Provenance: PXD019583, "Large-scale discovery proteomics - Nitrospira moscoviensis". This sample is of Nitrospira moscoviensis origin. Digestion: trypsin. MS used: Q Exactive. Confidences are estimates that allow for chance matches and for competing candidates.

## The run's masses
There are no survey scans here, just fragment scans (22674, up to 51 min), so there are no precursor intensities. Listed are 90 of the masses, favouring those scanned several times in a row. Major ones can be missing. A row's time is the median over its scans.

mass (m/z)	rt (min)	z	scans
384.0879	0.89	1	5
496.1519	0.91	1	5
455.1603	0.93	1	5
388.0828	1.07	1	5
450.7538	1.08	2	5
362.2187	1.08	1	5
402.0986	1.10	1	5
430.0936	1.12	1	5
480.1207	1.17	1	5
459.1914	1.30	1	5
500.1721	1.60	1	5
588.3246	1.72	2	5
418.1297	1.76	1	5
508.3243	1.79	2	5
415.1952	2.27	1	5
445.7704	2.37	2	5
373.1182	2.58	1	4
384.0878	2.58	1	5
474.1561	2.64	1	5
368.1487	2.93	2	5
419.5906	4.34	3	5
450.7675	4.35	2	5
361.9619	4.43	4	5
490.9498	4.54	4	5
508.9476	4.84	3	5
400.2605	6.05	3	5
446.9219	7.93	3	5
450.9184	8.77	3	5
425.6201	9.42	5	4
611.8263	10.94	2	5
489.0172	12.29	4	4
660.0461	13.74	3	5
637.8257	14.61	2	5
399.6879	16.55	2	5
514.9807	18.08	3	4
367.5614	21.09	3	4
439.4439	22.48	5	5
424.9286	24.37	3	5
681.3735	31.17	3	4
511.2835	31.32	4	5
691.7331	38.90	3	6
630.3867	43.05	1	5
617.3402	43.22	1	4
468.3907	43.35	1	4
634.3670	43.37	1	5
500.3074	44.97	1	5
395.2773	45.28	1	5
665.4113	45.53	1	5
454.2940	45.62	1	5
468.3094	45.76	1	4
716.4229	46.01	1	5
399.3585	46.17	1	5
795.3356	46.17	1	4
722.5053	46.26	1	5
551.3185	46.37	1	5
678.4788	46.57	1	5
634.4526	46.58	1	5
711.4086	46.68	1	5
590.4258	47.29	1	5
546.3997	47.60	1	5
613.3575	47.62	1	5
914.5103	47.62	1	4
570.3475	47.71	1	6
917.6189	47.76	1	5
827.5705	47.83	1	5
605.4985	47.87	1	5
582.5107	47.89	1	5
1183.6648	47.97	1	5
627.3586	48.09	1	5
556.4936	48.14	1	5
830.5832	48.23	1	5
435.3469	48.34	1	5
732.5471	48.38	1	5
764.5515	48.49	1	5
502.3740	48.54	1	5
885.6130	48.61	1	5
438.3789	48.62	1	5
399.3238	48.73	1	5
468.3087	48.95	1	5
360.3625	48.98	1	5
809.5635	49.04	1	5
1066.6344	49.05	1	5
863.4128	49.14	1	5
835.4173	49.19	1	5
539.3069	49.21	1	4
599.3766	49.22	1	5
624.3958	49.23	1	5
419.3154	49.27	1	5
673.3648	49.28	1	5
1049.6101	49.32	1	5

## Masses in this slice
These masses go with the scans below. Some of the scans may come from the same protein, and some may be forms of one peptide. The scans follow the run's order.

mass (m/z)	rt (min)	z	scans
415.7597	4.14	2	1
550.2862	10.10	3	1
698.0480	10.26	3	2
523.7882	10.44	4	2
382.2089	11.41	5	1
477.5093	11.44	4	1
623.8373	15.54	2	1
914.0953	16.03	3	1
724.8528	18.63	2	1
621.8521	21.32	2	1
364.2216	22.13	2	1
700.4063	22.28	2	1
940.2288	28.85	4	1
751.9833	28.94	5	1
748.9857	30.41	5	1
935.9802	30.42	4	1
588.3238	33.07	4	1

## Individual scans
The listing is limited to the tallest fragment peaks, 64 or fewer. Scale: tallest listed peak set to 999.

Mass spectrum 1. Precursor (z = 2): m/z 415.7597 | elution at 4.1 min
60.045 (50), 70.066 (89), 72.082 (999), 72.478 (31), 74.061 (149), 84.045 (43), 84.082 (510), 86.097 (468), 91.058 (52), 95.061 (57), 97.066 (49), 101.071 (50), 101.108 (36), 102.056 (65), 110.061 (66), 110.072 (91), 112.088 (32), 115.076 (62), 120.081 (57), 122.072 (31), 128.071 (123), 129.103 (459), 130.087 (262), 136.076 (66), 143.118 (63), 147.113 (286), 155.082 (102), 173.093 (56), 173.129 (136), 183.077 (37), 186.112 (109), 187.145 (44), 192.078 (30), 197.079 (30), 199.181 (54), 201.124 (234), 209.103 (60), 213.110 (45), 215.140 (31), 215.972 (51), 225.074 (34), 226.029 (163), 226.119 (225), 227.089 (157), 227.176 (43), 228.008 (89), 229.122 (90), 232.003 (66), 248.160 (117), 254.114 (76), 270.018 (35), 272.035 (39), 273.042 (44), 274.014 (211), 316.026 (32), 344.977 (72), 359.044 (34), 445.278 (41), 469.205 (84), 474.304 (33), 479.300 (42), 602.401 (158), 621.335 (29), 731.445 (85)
Candidates:
* VEVRVTK [35%]
* anything else [65%]
What each peak is:
60.045 50 ?
70.066 89 ?
72.082 999 imm V
72.478 31 ?
74.061 149 imm T
84.045 43 imm E-H2O
84.082 510 imm K-NH3
86.097 468 ?
91.058 52 ?
95.061 57 ?
97.066 49 ?
101.071 50 ?
101.108 36 imm K
102.056 65 imm E
110.061 66 ?
110.072 91 ?
112.088 32 imm R-NH3
115.076 62 ?
120.081 57 ?
122.072 31 ?
128.071 123 ?
129.103 459 y(1)-H2O+
130.087 262 y(1)-NH3+
136.076 66 ?
143.118 63 ?
147.113 286 y(1)+
155.082 102 ?
173.093 56 ?
173.129 136 ?
183.077 37 ?
186.112 109 ?
187.145 44 ?
192.078 30 ?
197.079 30 ?
199.181 54 ?
201.124 234 a(2)+
209.103 60 ?
213.110 45 ?
215.140 31 ?
215.972 51 ?
225.074 34 ?
226.029 163 ?
226.119 225 ?
227.089 157 ?
227.176 43 ?
228.008 89 ?
229.122 90 b(2)+
232.003 66 ?
248.160 117 y(2)+
254.114 76 ?
270.018 35 ?
272.035 39 ?
273.042 44 ?
274.014 211 ?
316.026 32 ?
344.977 72 ?
359.044 34 ?
445.278 41 ?
469.205 84 ?
474.304 33 ?
479.300 42 ?
602.401 158 y(5)+
621.335 29 ?
731.445 85 y(6)+

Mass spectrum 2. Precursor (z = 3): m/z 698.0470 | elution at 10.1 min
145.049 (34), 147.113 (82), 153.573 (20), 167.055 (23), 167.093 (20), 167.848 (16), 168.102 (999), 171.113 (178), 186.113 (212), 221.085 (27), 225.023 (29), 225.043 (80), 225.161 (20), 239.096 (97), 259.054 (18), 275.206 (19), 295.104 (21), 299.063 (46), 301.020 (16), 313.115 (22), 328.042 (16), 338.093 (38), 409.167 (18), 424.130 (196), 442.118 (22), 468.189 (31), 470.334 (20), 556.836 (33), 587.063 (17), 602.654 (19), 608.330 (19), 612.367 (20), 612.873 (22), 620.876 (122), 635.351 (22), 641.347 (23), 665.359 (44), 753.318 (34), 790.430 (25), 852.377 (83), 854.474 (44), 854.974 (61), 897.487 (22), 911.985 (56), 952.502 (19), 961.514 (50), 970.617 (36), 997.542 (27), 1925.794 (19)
Candidates:
* VAVDGH(+57.02)TDNRPIRSELKK [30%]
* VAVDGHTD(+57.02)NRPIRSELKK [10%]
* anything else [60%]
The doubt is over which residue is modified.
What each peak is for the first candidate:
145.049 34 ?
147.113 82 y(1)+
153.573 20 ?
167.055 23 ?
167.093 20 ?
167.848 16 ?
168.102 999 ?
171.113 178 b(2)+
186.113 212 ?
221.085 27 ?
225.023 29 ?
225.043 80 ?
225.161 20 ?
239.096 97 ?
259.054 18 ?
275.206 19 y(2)+
295.104 21 ?
299.063 46 ?
301.020 16 ?
313.115 22 ?
328.042 16 ?
338.093 38 ?
409.167 18 ?
424.130 196 ?
442.118 22 ?
468.189 31 ?
470.334 20 ?
556.836 33 ?
587.063 17 ?
602.654 19 ?
608.330 19 ?
612.367 20 y(10)-NH3++
612.873 22 y(10)-NH3++ isotope
620.876 122 y(10)++
635.351 22 ?
641.347 23 y(16)+++
665.359 44 ?
753.318 34 ?
790.430 25 ?
852.377 83 b(8)+
854.474 44 y(14)++
854.974 61 y(14)++ isotope
897.487 22 ?
911.985 56 y(15)++
952.502 19 y(16)-H2O++
961.514 50 y(16)++
970.617 36 y(8)+
997.542 27 ?
1925.794 19 ?

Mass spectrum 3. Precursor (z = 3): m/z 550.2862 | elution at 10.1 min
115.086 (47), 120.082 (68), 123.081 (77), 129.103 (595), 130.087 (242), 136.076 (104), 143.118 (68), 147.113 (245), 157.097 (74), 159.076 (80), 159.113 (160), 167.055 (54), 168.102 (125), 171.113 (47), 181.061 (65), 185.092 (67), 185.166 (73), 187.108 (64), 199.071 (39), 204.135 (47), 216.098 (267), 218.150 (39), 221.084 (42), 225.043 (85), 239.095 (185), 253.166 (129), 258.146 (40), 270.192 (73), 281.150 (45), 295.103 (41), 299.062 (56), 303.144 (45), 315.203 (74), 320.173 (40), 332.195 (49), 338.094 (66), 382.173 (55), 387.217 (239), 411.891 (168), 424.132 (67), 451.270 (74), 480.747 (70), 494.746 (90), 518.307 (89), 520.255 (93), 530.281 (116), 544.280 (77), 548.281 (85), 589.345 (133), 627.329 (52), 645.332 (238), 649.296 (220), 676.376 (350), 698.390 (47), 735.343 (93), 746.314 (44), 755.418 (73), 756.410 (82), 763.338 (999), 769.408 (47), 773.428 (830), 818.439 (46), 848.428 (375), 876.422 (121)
Candidates:
* YRAEENIPSASQRK [99%]
What each peak is:
115.086 47 ?
120.082 68 ?
123.081 77 ?
129.103 595 y(1)-H2O+
130.087 242 y(1)-NH3+
136.076 104 imm Y
143.118 68 ?
147.113 245 y(1)+
157.097 74 internal PS-CO
159.076 80 internal SA
159.113 160 ?
167.055 54 ?
168.102 125 ?
171.113 47 ?
181.061 65 ?
185.092 67 internal PS
185.166 73 ?
187.108 64 ?
199.071 39 ?
204.135 47 ?
216.098 267 internal SQ
218.150 39 ?
221.084 42 ?
225.043 85 ?
239.095 185 ?
253.166 129 ?
258.146 40 ?
270.192 73 ?
281.150 45 ?
295.103 41 ?
299.062 56 ?
303.144 45 b(2)-NH3+
315.203 74 ?
320.173 40 b(2)+
332.195 49 ?
338.094 66 ?
382.173 55 b(6)++
387.217 239 y(7)++
411.891 168 ?
424.132 67 ?
451.270 74 ?
480.747 70 ?
494.746 90 ?
518.307 89 y(4)+
520.255 93 b(4)+
530.281 116 ?
544.280 77 prec-H2O+++
548.281 85 ?
589.345 133 y(5)+
627.329 52 ?
645.332 238 ?
649.296 220 b(5)+
676.376 350 y(6)+
698.390 47 ?
735.343 93 a(6)+
746.314 44 b(6)-NH3+
755.418 73 y(7)-H2O+
756.410 82 ?
763.338 999 b(6)+
769.408 47 ?
773.428 830 y(7)+
818.439 46 ?
848.428 375 a(7)+
876.422 121 b(7)+

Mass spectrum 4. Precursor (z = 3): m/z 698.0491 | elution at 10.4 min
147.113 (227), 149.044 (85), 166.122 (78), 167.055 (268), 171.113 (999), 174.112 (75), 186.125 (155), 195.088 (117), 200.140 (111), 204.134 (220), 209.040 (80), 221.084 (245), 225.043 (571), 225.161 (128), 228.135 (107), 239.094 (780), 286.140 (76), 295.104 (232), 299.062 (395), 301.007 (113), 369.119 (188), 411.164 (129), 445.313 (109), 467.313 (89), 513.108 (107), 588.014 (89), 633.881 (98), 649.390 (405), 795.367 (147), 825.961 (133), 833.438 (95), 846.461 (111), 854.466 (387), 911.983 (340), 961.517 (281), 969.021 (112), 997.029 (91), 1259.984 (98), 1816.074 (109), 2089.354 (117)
Candidates:
* VAVDGHTDNRPIRSELKK(+57.02) [30%]
* VAVDGHTDNRPIRSELK(+57.02)K [10%]
* anything else [60%]
The doubt is over which residue is modified.
What each peak is for the first candidate:
147.113 227 ?
149.044 85 ?
166.122 78 ?
167.055 268 ?
171.113 999 b(2)+
174.112 75 ?
186.125 155 y(1)-H2O+
195.088 117 ?
200.140 111 ?
204.134 220 y(1)+
209.040 80 ?
221.084 245 ?
225.043 571 ?
225.161 128 ?
228.135 107 ?
239.094 780 ?
286.140 76 internal AVD
295.104 232 ?
299.062 395 ?
301.007 113 ?
369.119 188 ?
411.164 129 internal DGHT
445.313 109 y(3)+
467.313 89 ?
513.108 107 ?
588.014 89 ?
633.881 98 ?
649.390 405 y(10)++
795.367 147 b(8)+
825.961 133 y(13)++
833.438 95 ?
846.461 111 ?
854.466 387 y(14)++
911.983 340 y(15)++
961.517 281 y(16)++
969.021 112 ?
997.029 91 y(17)++
1259.984 98 ?
1816.074 109 ?
2089.354 117 ?

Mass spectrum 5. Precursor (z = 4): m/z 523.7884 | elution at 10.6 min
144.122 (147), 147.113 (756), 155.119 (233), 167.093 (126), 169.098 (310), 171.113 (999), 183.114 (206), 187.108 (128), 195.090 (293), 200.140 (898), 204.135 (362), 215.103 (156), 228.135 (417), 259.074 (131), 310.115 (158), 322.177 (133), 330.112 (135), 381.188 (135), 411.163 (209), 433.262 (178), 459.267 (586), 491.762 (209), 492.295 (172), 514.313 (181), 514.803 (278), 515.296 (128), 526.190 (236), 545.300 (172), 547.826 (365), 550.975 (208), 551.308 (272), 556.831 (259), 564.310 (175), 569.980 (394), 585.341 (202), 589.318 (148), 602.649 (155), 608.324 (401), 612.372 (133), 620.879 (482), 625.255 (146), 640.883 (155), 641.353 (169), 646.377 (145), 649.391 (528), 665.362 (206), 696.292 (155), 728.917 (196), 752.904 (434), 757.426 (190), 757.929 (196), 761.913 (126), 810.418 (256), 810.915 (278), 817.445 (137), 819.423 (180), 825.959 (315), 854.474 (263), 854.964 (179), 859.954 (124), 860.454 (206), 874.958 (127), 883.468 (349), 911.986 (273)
Candidates:
* VAVDGHTDNRPIRSELK(+57.02)K [15%]
* VAVDGH(+57.02)TDNRPIRSELKK [5%]
* VAVDGHTDNRPIRSELKK(+57.02) [5%]
* VAVDGHTDNRPIRSE(+57.02)LKK [5%]
* anything else [70%]
The doubt is over which residue is modified.
What each peak is for the first candidate:
144.122 147 ?
147.113 756 y(1)+
155.119 233 ?
167.093 126 ?
169.098 310 ?
171.113 999 b(2)+
183.114 206 ?
187.108 128 ?
195.090 293 ?
200.140 898 ?
204.135 362 ?
215.103 156 ?
228.135 417 ?
259.074 131 ?
310.115 158 internal DGH
322.177 133 ?
330.112 135 ?
381.188 135 ?
411.163 209 internal DGHT
433.262 178 y(10)+++
459.267 586 ?
491.762 209 ?
492.295 172 ?
514.313 181 y(8)++
514.803 278 ?
515.296 128 ?
526.190 236 ?
545.300 172 ?
547.826 365 ?
550.975 208 y(13)+++
551.308 272 y(13)+++ isotope
556.831 259 ?
564.310 175 ?
569.980 394 y(14)+++
585.341 202 ?
589.318 148 ?
602.649 155 ?
608.324 401 y(15)+++
612.372 133 ?
620.879 482 ?
625.255 146 ?
640.883 155 y(10)-NH3++
641.353 169 y(16)+++
646.377 145 ?
649.391 528 y(10)++
665.362 206 ?
696.292 155 ?
728.917 196 ?
752.904 434 ?
757.426 190 y(12)++
757.929 196 y(12)++ isotope
761.913 126 ?
810.418 256 ?
810.915 278 ?
817.445 137 y(13)-NH3++
819.423 180 ?
825.959 315 y(13)++
854.474 263 y(14)++
854.964 179 ?
859.954 124 ?
860.454 206 ?
874.958 127 ?
883.468 349 ?
911.986 273 y(15)++

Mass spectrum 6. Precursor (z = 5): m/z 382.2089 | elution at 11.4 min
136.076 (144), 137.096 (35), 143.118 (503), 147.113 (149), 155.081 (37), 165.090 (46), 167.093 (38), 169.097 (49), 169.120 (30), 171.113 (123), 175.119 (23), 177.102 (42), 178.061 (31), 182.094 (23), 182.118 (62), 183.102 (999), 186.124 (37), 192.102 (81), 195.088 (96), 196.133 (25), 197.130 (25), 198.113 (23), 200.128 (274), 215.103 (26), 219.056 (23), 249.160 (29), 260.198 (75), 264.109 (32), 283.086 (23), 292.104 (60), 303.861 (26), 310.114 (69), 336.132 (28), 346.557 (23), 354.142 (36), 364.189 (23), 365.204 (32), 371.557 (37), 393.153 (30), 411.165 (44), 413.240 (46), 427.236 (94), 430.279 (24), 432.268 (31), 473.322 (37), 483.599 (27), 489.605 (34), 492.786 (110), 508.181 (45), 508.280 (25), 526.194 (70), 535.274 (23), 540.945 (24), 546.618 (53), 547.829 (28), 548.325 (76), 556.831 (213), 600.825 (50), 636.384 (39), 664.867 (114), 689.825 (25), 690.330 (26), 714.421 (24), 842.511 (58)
Candidates:
* VAVDGHTDNRPIRSELK [99%]
What each peak is:
136.076 144 ?
137.096 35 ?
143.118 503 a(2)+
147.113 149 y(1)+
155.081 37 ?
165.090 46 ?
167.093 38 ?
169.097 49 ?
169.120 30 ?
171.113 123 b(2)+
175.119 23 ?
177.102 42 ?
178.061 31 ?
182.094 23 ?
182.118 62 ?
183.102 999 ?
186.124 37 ?
192.102 81 ?
195.088 96 ?
196.133 25 ?
197.130 25 ?
198.113 23 ?
200.128 274 ?
215.103 26 ?
219.056 23 ?
249.160 29 y(6)+++
260.198 75 y(2)+
264.109 32 ?
283.086 23 ?
292.104 60 ?
303.861 26 ?
310.114 69 internal DGH
336.132 28 internal HTD-H2O
346.557 23 ?
354.142 36 internal HTD
364.189 23 ?
365.204 32 ?
371.557 37 y(9)+++
393.153 30 ?
411.165 44 internal DGHT
413.240 46 ?
427.236 94 ?
430.279 24 ?
432.268 31 ?
473.322 37 ?
483.599 27 ?
489.605 34 ?
492.786 110 ?
508.181 45 ?
508.280 25 y(13)+++
526.194 70 ?
535.274 23 ?
540.945 24 ?
546.618 53 y(14)+++
547.829 28 y(9)-H2O++
548.325 76 ?
556.831 213 y(9)++
600.825 50 ?
636.384 39 ?
664.867 114 y(11)++
689.825 25 ?
690.330 26 ?
714.421 24 ?
842.511 58 y(7)+

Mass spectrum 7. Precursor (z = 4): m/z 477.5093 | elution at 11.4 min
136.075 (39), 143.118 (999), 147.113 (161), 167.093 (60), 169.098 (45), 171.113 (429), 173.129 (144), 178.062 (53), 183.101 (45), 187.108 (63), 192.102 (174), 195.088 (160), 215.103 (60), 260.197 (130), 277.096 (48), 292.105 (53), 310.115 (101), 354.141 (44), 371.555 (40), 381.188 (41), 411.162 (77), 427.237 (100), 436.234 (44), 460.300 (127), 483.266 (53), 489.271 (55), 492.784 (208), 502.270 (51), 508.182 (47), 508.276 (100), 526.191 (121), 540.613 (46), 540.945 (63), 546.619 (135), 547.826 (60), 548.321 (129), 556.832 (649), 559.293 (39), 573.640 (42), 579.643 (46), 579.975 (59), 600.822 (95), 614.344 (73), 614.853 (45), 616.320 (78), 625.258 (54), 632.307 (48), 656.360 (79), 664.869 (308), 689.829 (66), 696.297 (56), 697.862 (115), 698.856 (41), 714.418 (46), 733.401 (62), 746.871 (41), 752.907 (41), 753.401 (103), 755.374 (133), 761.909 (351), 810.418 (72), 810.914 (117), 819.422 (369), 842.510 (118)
The same neutral mass as scan 6, at another charge and at about the same time. Recurring here: that scan's y(1)+, y(2)+, y(7)+, y(9)++, y(9)+++, y(11)++, y(13)+++ and y(14)+++.
Candidates:
* VAVDGHTDNRPIRSELK [99%]
What each peak is:
136.075 39 ?
143.118 999 a(2)+
147.113 161 y(1)+
167.093 60 internal GH-CO
169.098 45 ?
171.113 429 b(2)+
173.129 144 ?
178.062 53 ?
183.101 45 ?
187.108 63 internal VD-CO
192.102 174 ?
195.088 160 internal GH
215.103 60 internal VD
260.197 130 y(2)+
277.096 48 ?
292.105 53 ?
310.115 101 internal DGH
354.141 44 internal HTD
371.555 40 y(9)+++
381.188 41 ?
411.162 77 internal DGHT
427.237 100 ?
436.234 44 ?
460.300 127 ?
483.266 53 ?
489.271 55 y(12)+++
492.784 208 ?
502.270 51 ?
508.182 47 ?
508.276 100 y(13)+++
526.191 121 ?
540.613 46 ?
540.945 63 ?
546.619 135 y(14)+++
547.826 60 y(9)-H2O++
548.321 129 y(9)-NH3++
556.832 649 y(9)++
559.293 39 ?
573.640 42 ?
579.643 46 y(15)+++
579.975 59 y(15)+++ isotope
600.822 95 ?
614.344 73 y(10)++
614.853 45 ?
616.320 78 ?
625.258 54 ?
632.307 48 ?
656.360 79 y(11)-NH3++
664.869 308 y(11)++
689.829 66 ?
696.297 56 ?
697.862 115 ?
698.856 41 ?
714.418 46 ?
733.401 62 y(12)++
746.871 41 ?
752.907 41 y(13)-H2O++
753.401 103 y(13)-NH3++
755.374 133 ?
761.909 351 y(13)++
810.418 72 y(14)-H2O++
810.914 117 y(14)-NH3++
819.422 369 y(14)++
842.510 118 y(7)+

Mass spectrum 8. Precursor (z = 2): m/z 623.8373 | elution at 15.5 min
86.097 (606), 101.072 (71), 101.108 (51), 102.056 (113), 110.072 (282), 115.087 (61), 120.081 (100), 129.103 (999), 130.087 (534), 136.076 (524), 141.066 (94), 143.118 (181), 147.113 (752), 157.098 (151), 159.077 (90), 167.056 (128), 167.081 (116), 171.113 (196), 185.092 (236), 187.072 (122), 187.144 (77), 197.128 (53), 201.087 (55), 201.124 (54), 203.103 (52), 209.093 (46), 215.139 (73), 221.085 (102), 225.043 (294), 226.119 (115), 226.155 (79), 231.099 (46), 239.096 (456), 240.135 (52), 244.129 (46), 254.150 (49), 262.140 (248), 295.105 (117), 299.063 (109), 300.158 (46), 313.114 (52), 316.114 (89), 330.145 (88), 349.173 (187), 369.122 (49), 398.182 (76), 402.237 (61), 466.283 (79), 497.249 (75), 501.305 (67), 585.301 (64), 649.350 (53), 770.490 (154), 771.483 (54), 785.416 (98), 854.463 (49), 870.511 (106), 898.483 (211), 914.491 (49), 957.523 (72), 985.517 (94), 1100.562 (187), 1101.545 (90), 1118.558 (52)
Candidates:
* ADEIRVTLSDK [99%]
What each peak is:
86.097 606 imm L/I
101.072 71 ?
101.108 51 imm K
102.056 113 imm E
110.072 282 ?
115.087 61 ?
120.081 100 ?
129.103 999 y(1)-H2O+
130.087 534 y(1)-NH3+
136.076 524 ?
141.066 94 ?
143.118 181 ?
147.113 752 y(1)+
157.098 151 ?
159.077 90 a(2)+
167.056 128 ?
167.081 116 ?
171.113 196 ?
185.092 236 ?
187.072 122 b(2)+
187.144 77 ?
197.128 53 ?
201.087 55 ?
201.124 54 ?
203.103 52 ?
209.093 46 ?
215.139 73 ?
221.085 102 ?
225.043 294 ?
226.119 115 ?
226.155 79 ?
231.099 46 ?
239.096 456 ?
240.135 52 ?
244.129 46 y(2)-H2O+
254.150 49 ?
262.140 248 y(2)+
295.105 117 ?
299.063 109 ?
300.158 46 ?
313.114 52 ?
316.114 89 b(3)+
330.145 88 ?
349.173 187 y(3)+
369.122 49 ?
398.182 76 ?
402.237 61 ?
466.283 79 y(8)++
497.249 75 ?
501.305 67 ?
585.301 64 b(5)+
649.350 53 ?
770.490 154 ?
771.483 54 ?
785.416 98 b(7)+
854.463 49 ?
870.511 106 ?
898.483 211 ?
914.491 49 ?
957.523 72 ?
985.517 94 ?
1100.562 187 b(10)+
1101.545 90 ?
1118.558 52 ?

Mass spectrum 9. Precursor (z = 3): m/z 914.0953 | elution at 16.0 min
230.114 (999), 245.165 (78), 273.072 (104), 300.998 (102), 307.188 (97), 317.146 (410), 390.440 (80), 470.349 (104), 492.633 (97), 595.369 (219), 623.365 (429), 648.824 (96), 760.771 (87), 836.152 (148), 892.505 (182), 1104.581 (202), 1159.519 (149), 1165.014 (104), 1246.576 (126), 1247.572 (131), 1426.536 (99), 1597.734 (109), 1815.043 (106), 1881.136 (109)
Candidates: no confident match

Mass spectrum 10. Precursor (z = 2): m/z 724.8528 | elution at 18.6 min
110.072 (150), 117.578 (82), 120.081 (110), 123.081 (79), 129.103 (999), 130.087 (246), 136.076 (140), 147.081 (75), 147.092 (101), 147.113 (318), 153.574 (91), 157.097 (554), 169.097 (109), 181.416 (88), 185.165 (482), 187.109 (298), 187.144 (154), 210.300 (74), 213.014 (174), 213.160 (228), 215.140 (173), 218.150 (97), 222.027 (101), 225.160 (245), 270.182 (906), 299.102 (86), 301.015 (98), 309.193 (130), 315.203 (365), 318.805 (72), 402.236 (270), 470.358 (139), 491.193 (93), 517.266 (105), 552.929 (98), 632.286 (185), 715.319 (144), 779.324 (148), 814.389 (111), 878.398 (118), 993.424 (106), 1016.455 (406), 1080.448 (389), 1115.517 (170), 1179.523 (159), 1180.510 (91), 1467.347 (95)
Candidates:
* GVLVSDVM(+15.99)DDSPAK [99%]
What each peak is:
110.072 150 ?
117.578 82 ?
120.081 110 ?
123.081 79 ?
129.103 999 a(2)+
130.087 246 y(1)-NH3+
136.076 140 ?
147.081 75 ?
147.092 101 ?
147.113 318 y(1)+
153.574 91 ?
157.097 554 b(2)+
169.097 109 internal PA
181.416 88 ?
185.165 482 internal VL-CO
187.109 298 internal VS
187.144 154 ?
210.300 74 ?
213.014 174 ?
213.160 228 internal VL
215.140 173 ?
218.150 97 y(2)+
222.027 101 ?
225.160 245 ?
270.182 906 b(3)+
299.102 86 ?
301.015 98 ?
309.193 130 ?
315.203 365 y(3)+
318.805 72 ?
402.236 270 y(4)+
470.358 139 ?
491.193 93 ?
517.266 105 y(5)+
552.929 98 ?
632.286 185 y(6)+
715.319 144 ?
779.324 148 y(7)+
814.389 111 ?
878.398 118 y(8)+
993.424 106 y(9)+
1016.455 406 y(10)-CH4SO+
1080.448 389 y(10)+
1115.517 170 y(11)-CH4SO+
1179.523 159 y(11)+
1180.510 91 ?
1467.347 95 ?

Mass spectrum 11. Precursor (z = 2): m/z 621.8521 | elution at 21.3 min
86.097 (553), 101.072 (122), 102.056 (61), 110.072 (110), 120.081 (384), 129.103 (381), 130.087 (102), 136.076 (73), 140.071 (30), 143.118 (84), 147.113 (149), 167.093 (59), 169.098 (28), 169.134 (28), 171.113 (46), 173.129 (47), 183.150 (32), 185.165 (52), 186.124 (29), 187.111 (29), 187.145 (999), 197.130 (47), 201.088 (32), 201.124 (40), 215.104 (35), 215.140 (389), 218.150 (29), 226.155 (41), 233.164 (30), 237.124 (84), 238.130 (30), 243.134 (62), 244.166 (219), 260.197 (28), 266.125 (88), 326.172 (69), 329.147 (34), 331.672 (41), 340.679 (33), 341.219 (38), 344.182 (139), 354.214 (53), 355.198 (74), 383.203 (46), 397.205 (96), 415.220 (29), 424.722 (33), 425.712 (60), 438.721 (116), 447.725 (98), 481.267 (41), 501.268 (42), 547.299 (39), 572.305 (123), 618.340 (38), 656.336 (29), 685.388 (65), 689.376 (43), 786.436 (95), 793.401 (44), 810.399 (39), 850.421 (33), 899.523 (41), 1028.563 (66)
Candidates:
* TIELTIAEQPK [99%]
What each peak is:
86.097 553 imm L/I
101.072 122 imm Q
102.056 61 imm E
110.072 110 ?
120.081 384 ?
129.103 381 y(1)-H2O+
130.087 102 y(1)-NH3+
136.076 73 ?
140.071 30 ?
143.118 84 ?
147.113 149 y(1)+
167.093 59 ?
169.098 28 ?
169.134 28 ?
171.113 46 ?
173.129 47 ?
183.150 32 ?
185.165 52 ?
186.124 29 ?
187.111 29 ?
187.145 999 a(2)+
197.130 47 b(2)-H2O+
201.088 32 internal AE
201.124 40 ?
215.104 35 ?
215.140 389 b(2)+
218.150 29 ?
226.155 41 y(2)-H2O+
233.164 30 ?
237.124 84 ?
238.130 30 ?
243.134 62 internal IE
244.166 219 y(2)+
260.197 28 ?
266.125 88 ?
326.172 69 b(3)-H2O+
329.147 34 internal AEQ
331.672 41 ?
340.679 33 ?
341.219 38 ?
344.182 139 b(3)+
354.214 53 y(3)-H2O+
355.198 74 y(3)-NH3+
383.203 46 ?
397.205 96 ?
415.220 29 internal TIAE
424.722 33 ?
425.712 60 ?
438.721 116 ?
447.725 98 ?
481.267 41 ?
501.268 42 y(4)+
547.299 39 ?
572.305 123 y(5)+
618.340 38 ?
656.336 29 ?
685.388 65 y(6)+
689.376 43 ?
786.436 95 y(7)+
793.401 44 ?
810.399 39 ?
850.421 33 ?
899.523 41 y(8)+
1028.563 66 y(9)+

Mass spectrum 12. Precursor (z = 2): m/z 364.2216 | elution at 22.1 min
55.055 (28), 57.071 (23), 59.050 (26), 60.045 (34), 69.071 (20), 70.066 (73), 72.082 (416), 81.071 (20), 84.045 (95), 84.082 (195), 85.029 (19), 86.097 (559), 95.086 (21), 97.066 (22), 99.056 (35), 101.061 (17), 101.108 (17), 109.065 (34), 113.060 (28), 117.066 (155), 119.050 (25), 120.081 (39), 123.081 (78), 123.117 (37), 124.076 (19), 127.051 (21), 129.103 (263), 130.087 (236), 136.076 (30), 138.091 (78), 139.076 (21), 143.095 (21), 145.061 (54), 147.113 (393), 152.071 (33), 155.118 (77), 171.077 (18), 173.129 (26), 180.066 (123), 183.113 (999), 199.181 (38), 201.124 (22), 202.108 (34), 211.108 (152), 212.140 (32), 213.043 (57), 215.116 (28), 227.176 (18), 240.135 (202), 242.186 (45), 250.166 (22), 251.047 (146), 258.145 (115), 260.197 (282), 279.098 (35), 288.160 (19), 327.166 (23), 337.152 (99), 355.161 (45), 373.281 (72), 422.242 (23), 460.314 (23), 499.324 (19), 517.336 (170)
Candidates:
* (-17.03)-QVGSILK [99%]
What each peak is:
55.055 28 ?
57.071 23 ?
59.050 26 ?
60.045 34 imm S
69.071 20 ?
70.066 73 ?
72.082 416 imm V
81.071 20 ?
84.045 95 a(1)+
84.082 195 imm K-NH3
85.029 19 ?
86.097 559 imm L/I
95.086 21 ?
97.066 22 ?
99.056 35 ?
101.061 17 ?
101.108 17 imm K
109.065 34 ?
113.060 28 ?
117.066 155 internal GS-CO
119.050 25 ?
120.081 39 ?
123.081 78 ?
123.117 37 ?
124.076 19 ?
127.051 21 internal GS-H2O
129.103 263 y(1)-H2O+
130.087 236 y(1)-NH3+
136.076 30 ?
138.091 78 ?
139.076 21 ?
143.095 21 ?
145.061 54 internal GS
147.113 393 y(1)+
152.071 33 ?
155.118 77 ?
171.077 18 ?
173.129 26 internal SI-CO
180.066 123 ?
183.113 999 a(2)+
199.181 38 internal IL-CO
201.124 22 internal SI
202.108 34 ?
211.108 152 b(2)+
212.140 32 ?
213.043 57 ?
215.116 28 ?
227.176 18 internal IL
240.135 202 a(3)+
242.186 45 y(2)-H2O+
250.166 22 y(5)-H2O++
251.047 146 ?
258.145 115 internal GSI
260.197 282 y(2)+
279.098 35 ?
288.160 19 ?
327.166 23 a(4)+
337.152 99 b(4)-H2O+
355.161 45 b(4)+
373.281 72 y(3)+
422.242 23 ?
460.314 23 y(4)+
499.324 19 y(5)-H2O+
517.336 170 y(5)+

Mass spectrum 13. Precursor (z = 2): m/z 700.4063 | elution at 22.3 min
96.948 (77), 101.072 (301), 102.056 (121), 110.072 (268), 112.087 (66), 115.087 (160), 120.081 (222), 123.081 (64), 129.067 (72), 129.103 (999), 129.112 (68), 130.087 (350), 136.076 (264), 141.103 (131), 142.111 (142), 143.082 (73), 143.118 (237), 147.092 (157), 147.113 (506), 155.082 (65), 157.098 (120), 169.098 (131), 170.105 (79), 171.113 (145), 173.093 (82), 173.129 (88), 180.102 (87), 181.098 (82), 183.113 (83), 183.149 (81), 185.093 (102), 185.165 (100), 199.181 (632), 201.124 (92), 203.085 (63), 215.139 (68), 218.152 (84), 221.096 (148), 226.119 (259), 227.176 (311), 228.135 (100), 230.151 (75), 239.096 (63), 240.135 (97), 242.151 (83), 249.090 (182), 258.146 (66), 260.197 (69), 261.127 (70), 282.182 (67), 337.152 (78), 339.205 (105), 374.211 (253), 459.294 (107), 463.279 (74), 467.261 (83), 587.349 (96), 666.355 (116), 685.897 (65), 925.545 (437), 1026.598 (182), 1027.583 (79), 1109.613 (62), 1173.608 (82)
Candidates:
* LIM(+15.99)TPQLQQAIK [99%]
What each peak is:
96.948 77 ?
101.072 301 imm Q
102.056 121 ?
110.072 268 ?
112.087 66 ?
115.087 160 ?
120.081 222 ?
123.081 64 ?
129.067 72 ?
129.103 999 y(1)-H2O+
129.112 68 ?
130.087 350 y(1)-NH3+
136.076 264 ?
141.103 131 ?
142.111 142 ?
143.082 73 ?
143.118 237 ?
147.092 157 ?
147.113 506 y(1)+
155.082 65 ?
157.098 120 ?
169.098 131 ?
170.105 79 ?
171.113 145 ?
173.093 82 ?
173.129 88 ?
180.102 87 ?
181.098 82 ?
183.113 83 ?
183.149 81 ?
185.093 102 ?
185.165 100 ?
199.181 632 a(2)+
201.124 92 ?
203.085 63 ?
215.139 68 ?
218.152 84 ?
221.096 148 ?
226.119 259 ?
227.176 311 b(2)+
228.135 100 ?
230.151 75 ?
239.096 63 ?
240.135 97 ?
242.151 83 ?
249.090 182 ?
258.146 66 ?
260.197 69 y(2)+
261.127 70 ?
282.182 67 ?
337.152 78 ?
339.205 105 internal PQL
374.211 253 b(3)+
459.294 107 y(4)+
463.279 74 y(8)++
467.261 83 internal PQLQ
587.349 96 y(5)+
666.355 116 internal PQLQQA
685.897 65 ?
925.545 437 y(8)+
1026.598 182 y(9)+
1027.583 79 ?
1109.613 62 ?
1173.608 82 ?

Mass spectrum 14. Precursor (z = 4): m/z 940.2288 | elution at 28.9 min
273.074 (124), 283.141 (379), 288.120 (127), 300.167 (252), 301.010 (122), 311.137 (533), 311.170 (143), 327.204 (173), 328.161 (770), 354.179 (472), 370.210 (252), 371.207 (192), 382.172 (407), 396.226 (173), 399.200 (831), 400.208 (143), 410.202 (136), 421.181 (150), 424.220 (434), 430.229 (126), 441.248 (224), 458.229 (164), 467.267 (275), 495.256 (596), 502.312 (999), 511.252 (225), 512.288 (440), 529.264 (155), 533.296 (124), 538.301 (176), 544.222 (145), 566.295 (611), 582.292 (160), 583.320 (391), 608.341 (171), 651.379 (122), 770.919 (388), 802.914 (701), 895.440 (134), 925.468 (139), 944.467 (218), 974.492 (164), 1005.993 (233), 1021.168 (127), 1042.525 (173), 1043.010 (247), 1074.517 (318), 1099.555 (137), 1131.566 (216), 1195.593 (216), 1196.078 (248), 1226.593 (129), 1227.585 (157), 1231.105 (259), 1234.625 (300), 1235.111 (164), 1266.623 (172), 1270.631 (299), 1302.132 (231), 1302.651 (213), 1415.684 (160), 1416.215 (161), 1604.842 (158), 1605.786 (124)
Candidates:
* AANAALALTEGGLAAAEIHGYADTRPVM(+15.99)ANTTDAGRAK isolated at M+2 [90%]
What each peak is:
273.074 124 ?
283.141 379 ?
288.120 127 internal TEG
300.167 252 y(6)-H2O++
301.010 122 ?
311.137 533 b(4)-NH3+
311.170 143 ?
327.204 173 internal AALA
328.161 770 b(4)+
354.179 472 ?
370.210 252 internal NAAL
371.207 192 a(5)+
382.172 407 b(5)-NH3+
396.226 173 ?
399.200 831 b(5)+
400.208 143 ?
410.202 136 ?
421.181 150 ?
424.220 434 ?
430.229 126 ?
441.248 224 ?
458.229 164 y(9)-H2O++
467.267 275 ?
495.256 596 b(6)-NH3+
502.312 999 y(5)+
511.252 225 ?
512.288 440 b(6)+
529.264 155 ?
533.296 124 ?
538.301 176 ?
544.222 145 ?
566.295 611 b(7)-NH3+
582.292 160 ?
583.320 391 b(7)+
608.341 171 ?
651.379 122 ?
770.919 388 y(15)-CH4SO++
802.914 701 y(15)++
895.440 134 ?
925.468 139 ?
944.467 218 ?
974.492 164 b(21)-H2O++
1005.993 233 y(19)++
1021.168 127 ?
1042.525 173 y(20)-CH4SO++
1043.010 247 ?
1074.517 318 y(20)++
1099.555 137 ?
1131.566 216 ?
1195.593 216 y(22)++
1196.078 248 ?
1226.593 129 ?
1227.585 157 ?
1231.105 259 y(23)++
1234.625 300 y(24)-CH4SO++
1235.111 164 ?
1266.623 172 y(24)++
1270.631 299 ?
1302.132 231 y(25)++
1302.651 213 ?
1415.684 160 y(28)++
1416.215 161 ?
1604.842 158 y(15)+
1605.786 124 ?

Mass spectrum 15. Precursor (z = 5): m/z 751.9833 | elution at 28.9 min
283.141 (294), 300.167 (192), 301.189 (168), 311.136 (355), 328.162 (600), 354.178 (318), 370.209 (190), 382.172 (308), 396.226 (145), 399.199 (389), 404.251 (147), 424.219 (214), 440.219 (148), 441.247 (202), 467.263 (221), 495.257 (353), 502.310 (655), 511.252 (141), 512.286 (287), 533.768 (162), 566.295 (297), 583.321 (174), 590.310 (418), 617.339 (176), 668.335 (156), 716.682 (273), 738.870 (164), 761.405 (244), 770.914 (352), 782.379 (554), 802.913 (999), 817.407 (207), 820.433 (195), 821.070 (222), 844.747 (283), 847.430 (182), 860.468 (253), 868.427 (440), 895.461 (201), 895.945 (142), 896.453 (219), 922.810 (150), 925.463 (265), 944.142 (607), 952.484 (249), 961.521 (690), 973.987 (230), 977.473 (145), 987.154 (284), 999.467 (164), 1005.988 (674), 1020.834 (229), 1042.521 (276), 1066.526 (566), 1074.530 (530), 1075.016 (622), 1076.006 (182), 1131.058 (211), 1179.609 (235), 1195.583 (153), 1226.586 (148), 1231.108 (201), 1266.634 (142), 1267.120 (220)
Candidates:
* AANAALALTEGGLAAAEIHGYADTRPVM(+15.99)ANTTDAGRAK [99%]
What each peak is:
283.141 294 ?
300.167 192 y(6)-H2O++
301.189 168 ?
311.136 355 b(4)-NH3+
328.162 600 b(4)+
354.178 318 ?
370.209 190 internal NAAL
382.172 308 b(5)-NH3+
396.226 145 ?
399.199 389 b(5)+
404.251 147 ?
424.219 214 ?
440.219 148 ?
441.247 202 ?
467.263 221 ?
495.257 353 b(6)-NH3+
502.310 655 y(5)+
511.252 141 ?
512.286 287 b(6)+
533.768 162 ?
566.295 297 b(7)-NH3+
583.321 174 b(7)+
590.310 418 ?
617.339 176 y(6)+
668.335 156 ?
716.682 273 y(20)+++
738.870 164 ?
761.405 244 ?
770.914 352 y(15)-CH4SO++
782.379 554 ?
802.913 999 y(15)++
817.407 207 ?
820.433 195 ?
821.070 222 y(23)+++
844.747 283 y(24)+++
847.430 182 ?
860.468 253 ?
868.427 440 y(25)+++
895.461 201 ?
895.945 142 y(17)++
896.453 219 y(17)++ isotope
922.810 150 ?
925.463 265 ?
944.142 607 y(28)+++
952.484 249 ?
961.521 690 ?
973.987 230 y(19)-CH4SO++
977.473 145 y(18)++
987.154 284 y(29)+++
999.467 164 ?
1005.988 674 y(19)++
1020.834 229 y(30)+++
1042.521 276 ?
1066.526 566 ?
1074.530 530 ?
1075.016 622 ?
1076.006 182 ?
1131.058 211 y(21)++
1179.609 235 ?
1195.583 153 y(22)++
1226.586 148 ?
1231.108 201 y(23)++
1266.634 142 ?
1267.120 220 ?

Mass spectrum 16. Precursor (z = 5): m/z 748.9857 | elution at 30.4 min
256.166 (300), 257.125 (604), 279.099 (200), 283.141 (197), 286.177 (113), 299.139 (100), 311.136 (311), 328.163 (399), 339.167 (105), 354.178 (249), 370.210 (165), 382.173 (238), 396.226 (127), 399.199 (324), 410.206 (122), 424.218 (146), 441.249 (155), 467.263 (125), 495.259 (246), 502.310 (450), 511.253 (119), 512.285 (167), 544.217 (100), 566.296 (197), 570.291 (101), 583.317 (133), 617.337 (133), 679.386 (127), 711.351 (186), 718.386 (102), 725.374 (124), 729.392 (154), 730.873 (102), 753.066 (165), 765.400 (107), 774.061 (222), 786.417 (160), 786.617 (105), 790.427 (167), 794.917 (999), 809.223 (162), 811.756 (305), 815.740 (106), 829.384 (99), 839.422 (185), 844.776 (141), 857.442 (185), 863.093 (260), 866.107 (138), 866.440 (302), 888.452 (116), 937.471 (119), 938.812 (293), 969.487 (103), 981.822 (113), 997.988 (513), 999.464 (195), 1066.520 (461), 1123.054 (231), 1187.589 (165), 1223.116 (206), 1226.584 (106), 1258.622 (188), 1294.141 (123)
Candidates:
* AANAALALTEGGLAAAEIHGYADTRPVMANTTDAGRAK isolated at M+1 [99%]
What each peak is:
256.166 300 internal AAL
257.125 604 b(3)+
279.099 200 ?
283.141 197 ?
286.177 113 internal ALT
299.139 100 ?
311.136 311 b(4)-NH3+
328.163 399 b(4)+
339.167 105 ?
354.178 249 ?
370.210 165 internal NAAL
382.173 238 b(5)-NH3+
396.226 127 ?
399.199 324 b(5)+
410.206 122 ?
424.218 146 ?
441.249 155 ?
467.263 125 ?
495.259 246 b(6)-NH3+
502.310 450 y(5)+
511.253 119 ?
512.285 167 b(6)+
544.217 100 ?
566.296 197 b(7)-NH3+
570.291 101 ?
583.317 133 b(7)+
617.337 133 y(6)+
679.386 127 b(8)-NH3+
711.351 186 y(20)+++
718.386 102 y(7)+
725.374 124 ?
729.392 154 ?
730.873 102 ?
753.066 165 ?
765.400 107 ?
774.061 222 ?
786.417 160 ?
786.617 105 ?
790.427 167 ?
794.917 999 y(15)++
809.223 162 ?
811.756 305 ?
815.740 106 y(23)+++
829.384 99 ?
839.422 185 y(24)+++
844.776 141 ?
857.442 185 ?
863.093 260 y(25)+++
866.107 138 ?
866.440 302 ?
888.452 116 ?
937.471 119 ?
938.812 293 y(28)+++
969.487 103 y(18)++
981.822 113 y(29)+++
997.988 513 y(19)++
999.464 195 ?
1066.520 461 y(20)++
1123.054 231 y(21)++
1187.589 165 y(22)++
1223.116 206 y(23)++
1226.584 106 ?
1258.622 188 y(24)++
1294.141 123 y(25)++

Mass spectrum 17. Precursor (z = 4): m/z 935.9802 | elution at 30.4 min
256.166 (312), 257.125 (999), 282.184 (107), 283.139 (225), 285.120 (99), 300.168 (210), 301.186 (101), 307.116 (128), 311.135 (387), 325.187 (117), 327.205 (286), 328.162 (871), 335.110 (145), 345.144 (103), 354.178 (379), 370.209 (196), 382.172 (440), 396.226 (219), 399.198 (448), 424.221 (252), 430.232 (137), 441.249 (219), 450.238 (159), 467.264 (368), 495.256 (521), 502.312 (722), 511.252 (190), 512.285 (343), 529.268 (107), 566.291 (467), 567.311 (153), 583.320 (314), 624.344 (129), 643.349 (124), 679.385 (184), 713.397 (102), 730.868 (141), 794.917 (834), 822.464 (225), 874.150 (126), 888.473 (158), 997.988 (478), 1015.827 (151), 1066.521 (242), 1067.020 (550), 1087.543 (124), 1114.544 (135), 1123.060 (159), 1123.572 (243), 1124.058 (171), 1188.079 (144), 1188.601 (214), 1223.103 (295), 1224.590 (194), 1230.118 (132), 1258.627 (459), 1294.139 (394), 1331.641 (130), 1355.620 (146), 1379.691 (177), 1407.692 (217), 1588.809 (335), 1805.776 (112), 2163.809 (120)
Candidates:
* AANAALALTEGGLAAAEIHGYADTRPVMANTTDAGRAK isolated at M+1 [90%]
What each peak is:
256.166 312 internal AAL
257.125 999 b(3)+
282.184 107 ?
283.139 225 ?
285.120 99 ?
300.168 210 y(6)-H2O++
301.186 101 ?
307.116 128 ?
311.135 387 b(4)-NH3+
325.187 117 ?
327.205 286 internal AALA
328.162 871 b(4)+
335.110 145 ?
345.144 103 ?
354.178 379 ?
370.209 196 internal NAAL
382.172 440 b(5)-NH3+
396.226 219 ?
399.198 448 b(5)+
424.221 252 ?
430.232 137 ?
441.249 219 ?
450.238 159 ?
467.264 368 ?
495.256 521 b(6)-NH3+
502.312 722 y(5)+
511.252 190 ?
512.285 343 b(6)+
529.268 107 ?
566.291 467 b(7)-NH3+
567.311 153 ?
583.320 314 b(7)+
624.344 129 ?
643.349 124 ?
679.385 184 b(8)-NH3+
713.397 102 ?
730.868 141 ?
794.917 834 y(15)++
822.464 225 ?
874.150 126 ?
888.473 158 ?
997.988 478 y(19)++
1015.827 151 ?
1066.521 242 y(20)++
1067.020 550 y(20)++ isotope
1087.543 124 ?
1114.544 135 y(21)-NH3++
1123.060 159 y(21)++
1123.572 243 ?
1124.058 171 ?
1188.079 144 ?
1188.601 214 ?
1223.103 295 y(23)++
1224.590 194 ?
1230.118 132 ?
1258.627 459 y(24)++
1294.139 394 y(25)++
1331.641 130 ?
1355.620 146 ?
1379.691 177 ?
1407.692 217 y(28)++
1588.809 335 y(15)+
1805.776 112 ?
2163.809 120 ?

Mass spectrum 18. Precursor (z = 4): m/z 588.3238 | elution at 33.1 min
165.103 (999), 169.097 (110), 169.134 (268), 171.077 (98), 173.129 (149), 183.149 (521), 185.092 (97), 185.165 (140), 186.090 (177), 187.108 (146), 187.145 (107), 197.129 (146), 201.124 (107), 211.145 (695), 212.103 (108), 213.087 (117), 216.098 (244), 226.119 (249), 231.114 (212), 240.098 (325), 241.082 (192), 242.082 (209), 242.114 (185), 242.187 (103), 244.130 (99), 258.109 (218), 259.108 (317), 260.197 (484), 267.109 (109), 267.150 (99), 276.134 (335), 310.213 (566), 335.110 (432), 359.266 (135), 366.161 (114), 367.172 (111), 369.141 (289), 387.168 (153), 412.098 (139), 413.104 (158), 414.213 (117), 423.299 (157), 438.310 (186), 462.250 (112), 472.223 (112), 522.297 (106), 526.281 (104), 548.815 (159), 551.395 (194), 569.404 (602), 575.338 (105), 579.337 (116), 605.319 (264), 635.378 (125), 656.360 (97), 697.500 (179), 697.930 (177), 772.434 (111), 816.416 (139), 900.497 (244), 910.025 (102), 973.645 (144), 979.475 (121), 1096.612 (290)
Candidates:
* FQEQFFEHGVQYLKPLVLK [90%]
What each peak is:
165.103 999 ?
169.097 110 ?
169.134 268 ?
171.077 98 ?
173.129 149 ?
183.149 521 ?
185.092 97 ?
185.165 140 ?
186.090 177 ?
187.108 146 ?
187.145 107 ?
197.129 146 ?
201.124 107 ?
211.145 695 ?
212.103 108 ?
213.087 117 ?
216.098 244 ?
226.119 249 ?
231.114 212 ?
240.098 325 ?
241.082 192 ?
242.082 209 ?
242.114 185 ?
242.187 103 y(2)-H2O+
244.130 99 ?
258.109 218 ?
259.108 317 b(2)-NH3+
260.197 484 y(2)+
267.109 109 ?
267.150 99 ?
276.134 335 b(2)+
310.213 566 internal PLV
335.110 432 ?
359.266 135 y(3)+
366.161 114 ?
367.172 111 ?
369.141 289 ?
387.168 153 b(3)-H2O+
412.098 139 ?
413.104 158 ?
414.213 117 ?
423.299 157 internal PLVL
438.310 186 internal KPLV
462.250 112 ?
472.223 112 ?
522.297 106 ?
526.281 104 ?
548.815 159 ?
551.395 194 ?
569.404 602 y(5)+
575.338 105 ?
579.337 116 ?
605.319 264 ?
635.378 125 ?
656.360 97 ?
697.500 179 y(6)+
697.930 177 y(12)++
772.434 111 ?
816.416 139 ?
900.497 244 ?
910.025 102 ?
973.645 144 y(8)+
979.475 121 ?
1096.612 290 ?

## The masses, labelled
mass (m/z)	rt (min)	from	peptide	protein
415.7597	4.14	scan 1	VEVRVTK (only a guess)	Putative Outer membrane protein, OmpA/MotB family (A0A0K2G6R5), if the peptide is right
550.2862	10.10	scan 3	YRAEENIPSASQRK	rpoN
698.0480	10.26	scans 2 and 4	VAVDGHTDNRPIRSELKK(+57.02) (only a guess)	Putative Outer membrane protein, OmpA/MotB family (A0A0K2G6R5), if the peptide is right
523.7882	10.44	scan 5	VAVDGHTDNRPIRSELK(+57.02)K (only a guess)	Putative Outer membrane protein, OmpA/MotB family (A0A0K2G6R5), if the peptide is right
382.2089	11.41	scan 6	VAVDGHTDNRPIRSELK	Putative Outer membrane protein, OmpA/MotB family (A0A0K2G6R5)
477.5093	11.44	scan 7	VAVDGHTDNRPIRSELK	Putative Outer membrane protein, OmpA/MotB family (A0A0K2G6R5)
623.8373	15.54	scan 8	ADEIRVTLSDK	Putative periplasmic serine endoprotease DegP-like (A0A0K2GG75)
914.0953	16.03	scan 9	unlabelled	-
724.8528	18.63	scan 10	GVLVSDVM(+15.99)DDSPAK	Putative periplasmic serine endoprotease DegP-like (A0A0K2GG75)
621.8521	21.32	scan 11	TIELTIAEQPK	Putative periplasmic serine endoprotease DegP-like (A0A0K2GG75)
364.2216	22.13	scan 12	(-17.03)-QVGSILK	Putative Outer membrane protein, OmpA/MotB family (A0A0K2G6R5)
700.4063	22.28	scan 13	LIM(+15.99)TPQLQQAIK	rpoN
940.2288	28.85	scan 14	AANAALALTEGGLAAAEIHGYADTRPVM(+15.99)ANTTDAGRAK isolated at M+2	Putative Outer membrane protein, OmpA/MotB family (A0A0K2G6R5)
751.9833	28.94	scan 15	AANAALALTEGGLAAAEIHGYADTRPVM(+15.99)ANTTDAGRAK	Putative Outer membrane protein, OmpA/MotB family (A0A0K2G6R5)
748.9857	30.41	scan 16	AANAALALTEGGLAAAEIHGYADTRPVMANTTDAGRAK isolated at M+1	Putative Outer membrane protein, OmpA/MotB family (A0A0K2G6R5)
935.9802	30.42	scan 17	AANAALALTEGGLAAAEIHGYADTRPVMANTTDAGRAK isolated at M+1	Putative Outer membrane protein, OmpA/MotB family (A0A0K2G6R5)
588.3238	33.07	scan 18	FQEQFFEHGVQYLKPLVLK	rpoN

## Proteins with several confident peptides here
- Scans 3, 13 and 18: 3 peptides of RNA polymerase, sigma-54 (Sigma N) factor (rpoN, A0A0K2G9L8). These scans cover residues 13-24, 373-391 and 486-499 of its 502 residues.
- Scans 6, 7, 12, 14, 15, 16 and 17: 3 peptides of Putative Outer membrane protein, OmpA/MotB family (NITMOv2_0198, A0A0K2G6R5). These scans cover residues 325-331, 338-354 and 368-405 of its 415 residues. Scans 1, 2, 4 and 5 may belong here too.
- Scans 8, 10 and 11: 3 peptides of Putative periplasmic serine endoprotease DegP-like (NITMOv2_3472, A0A0K2GG75). These scans cover residues 155-165, 330-343 and 392-402 of its 513 residues.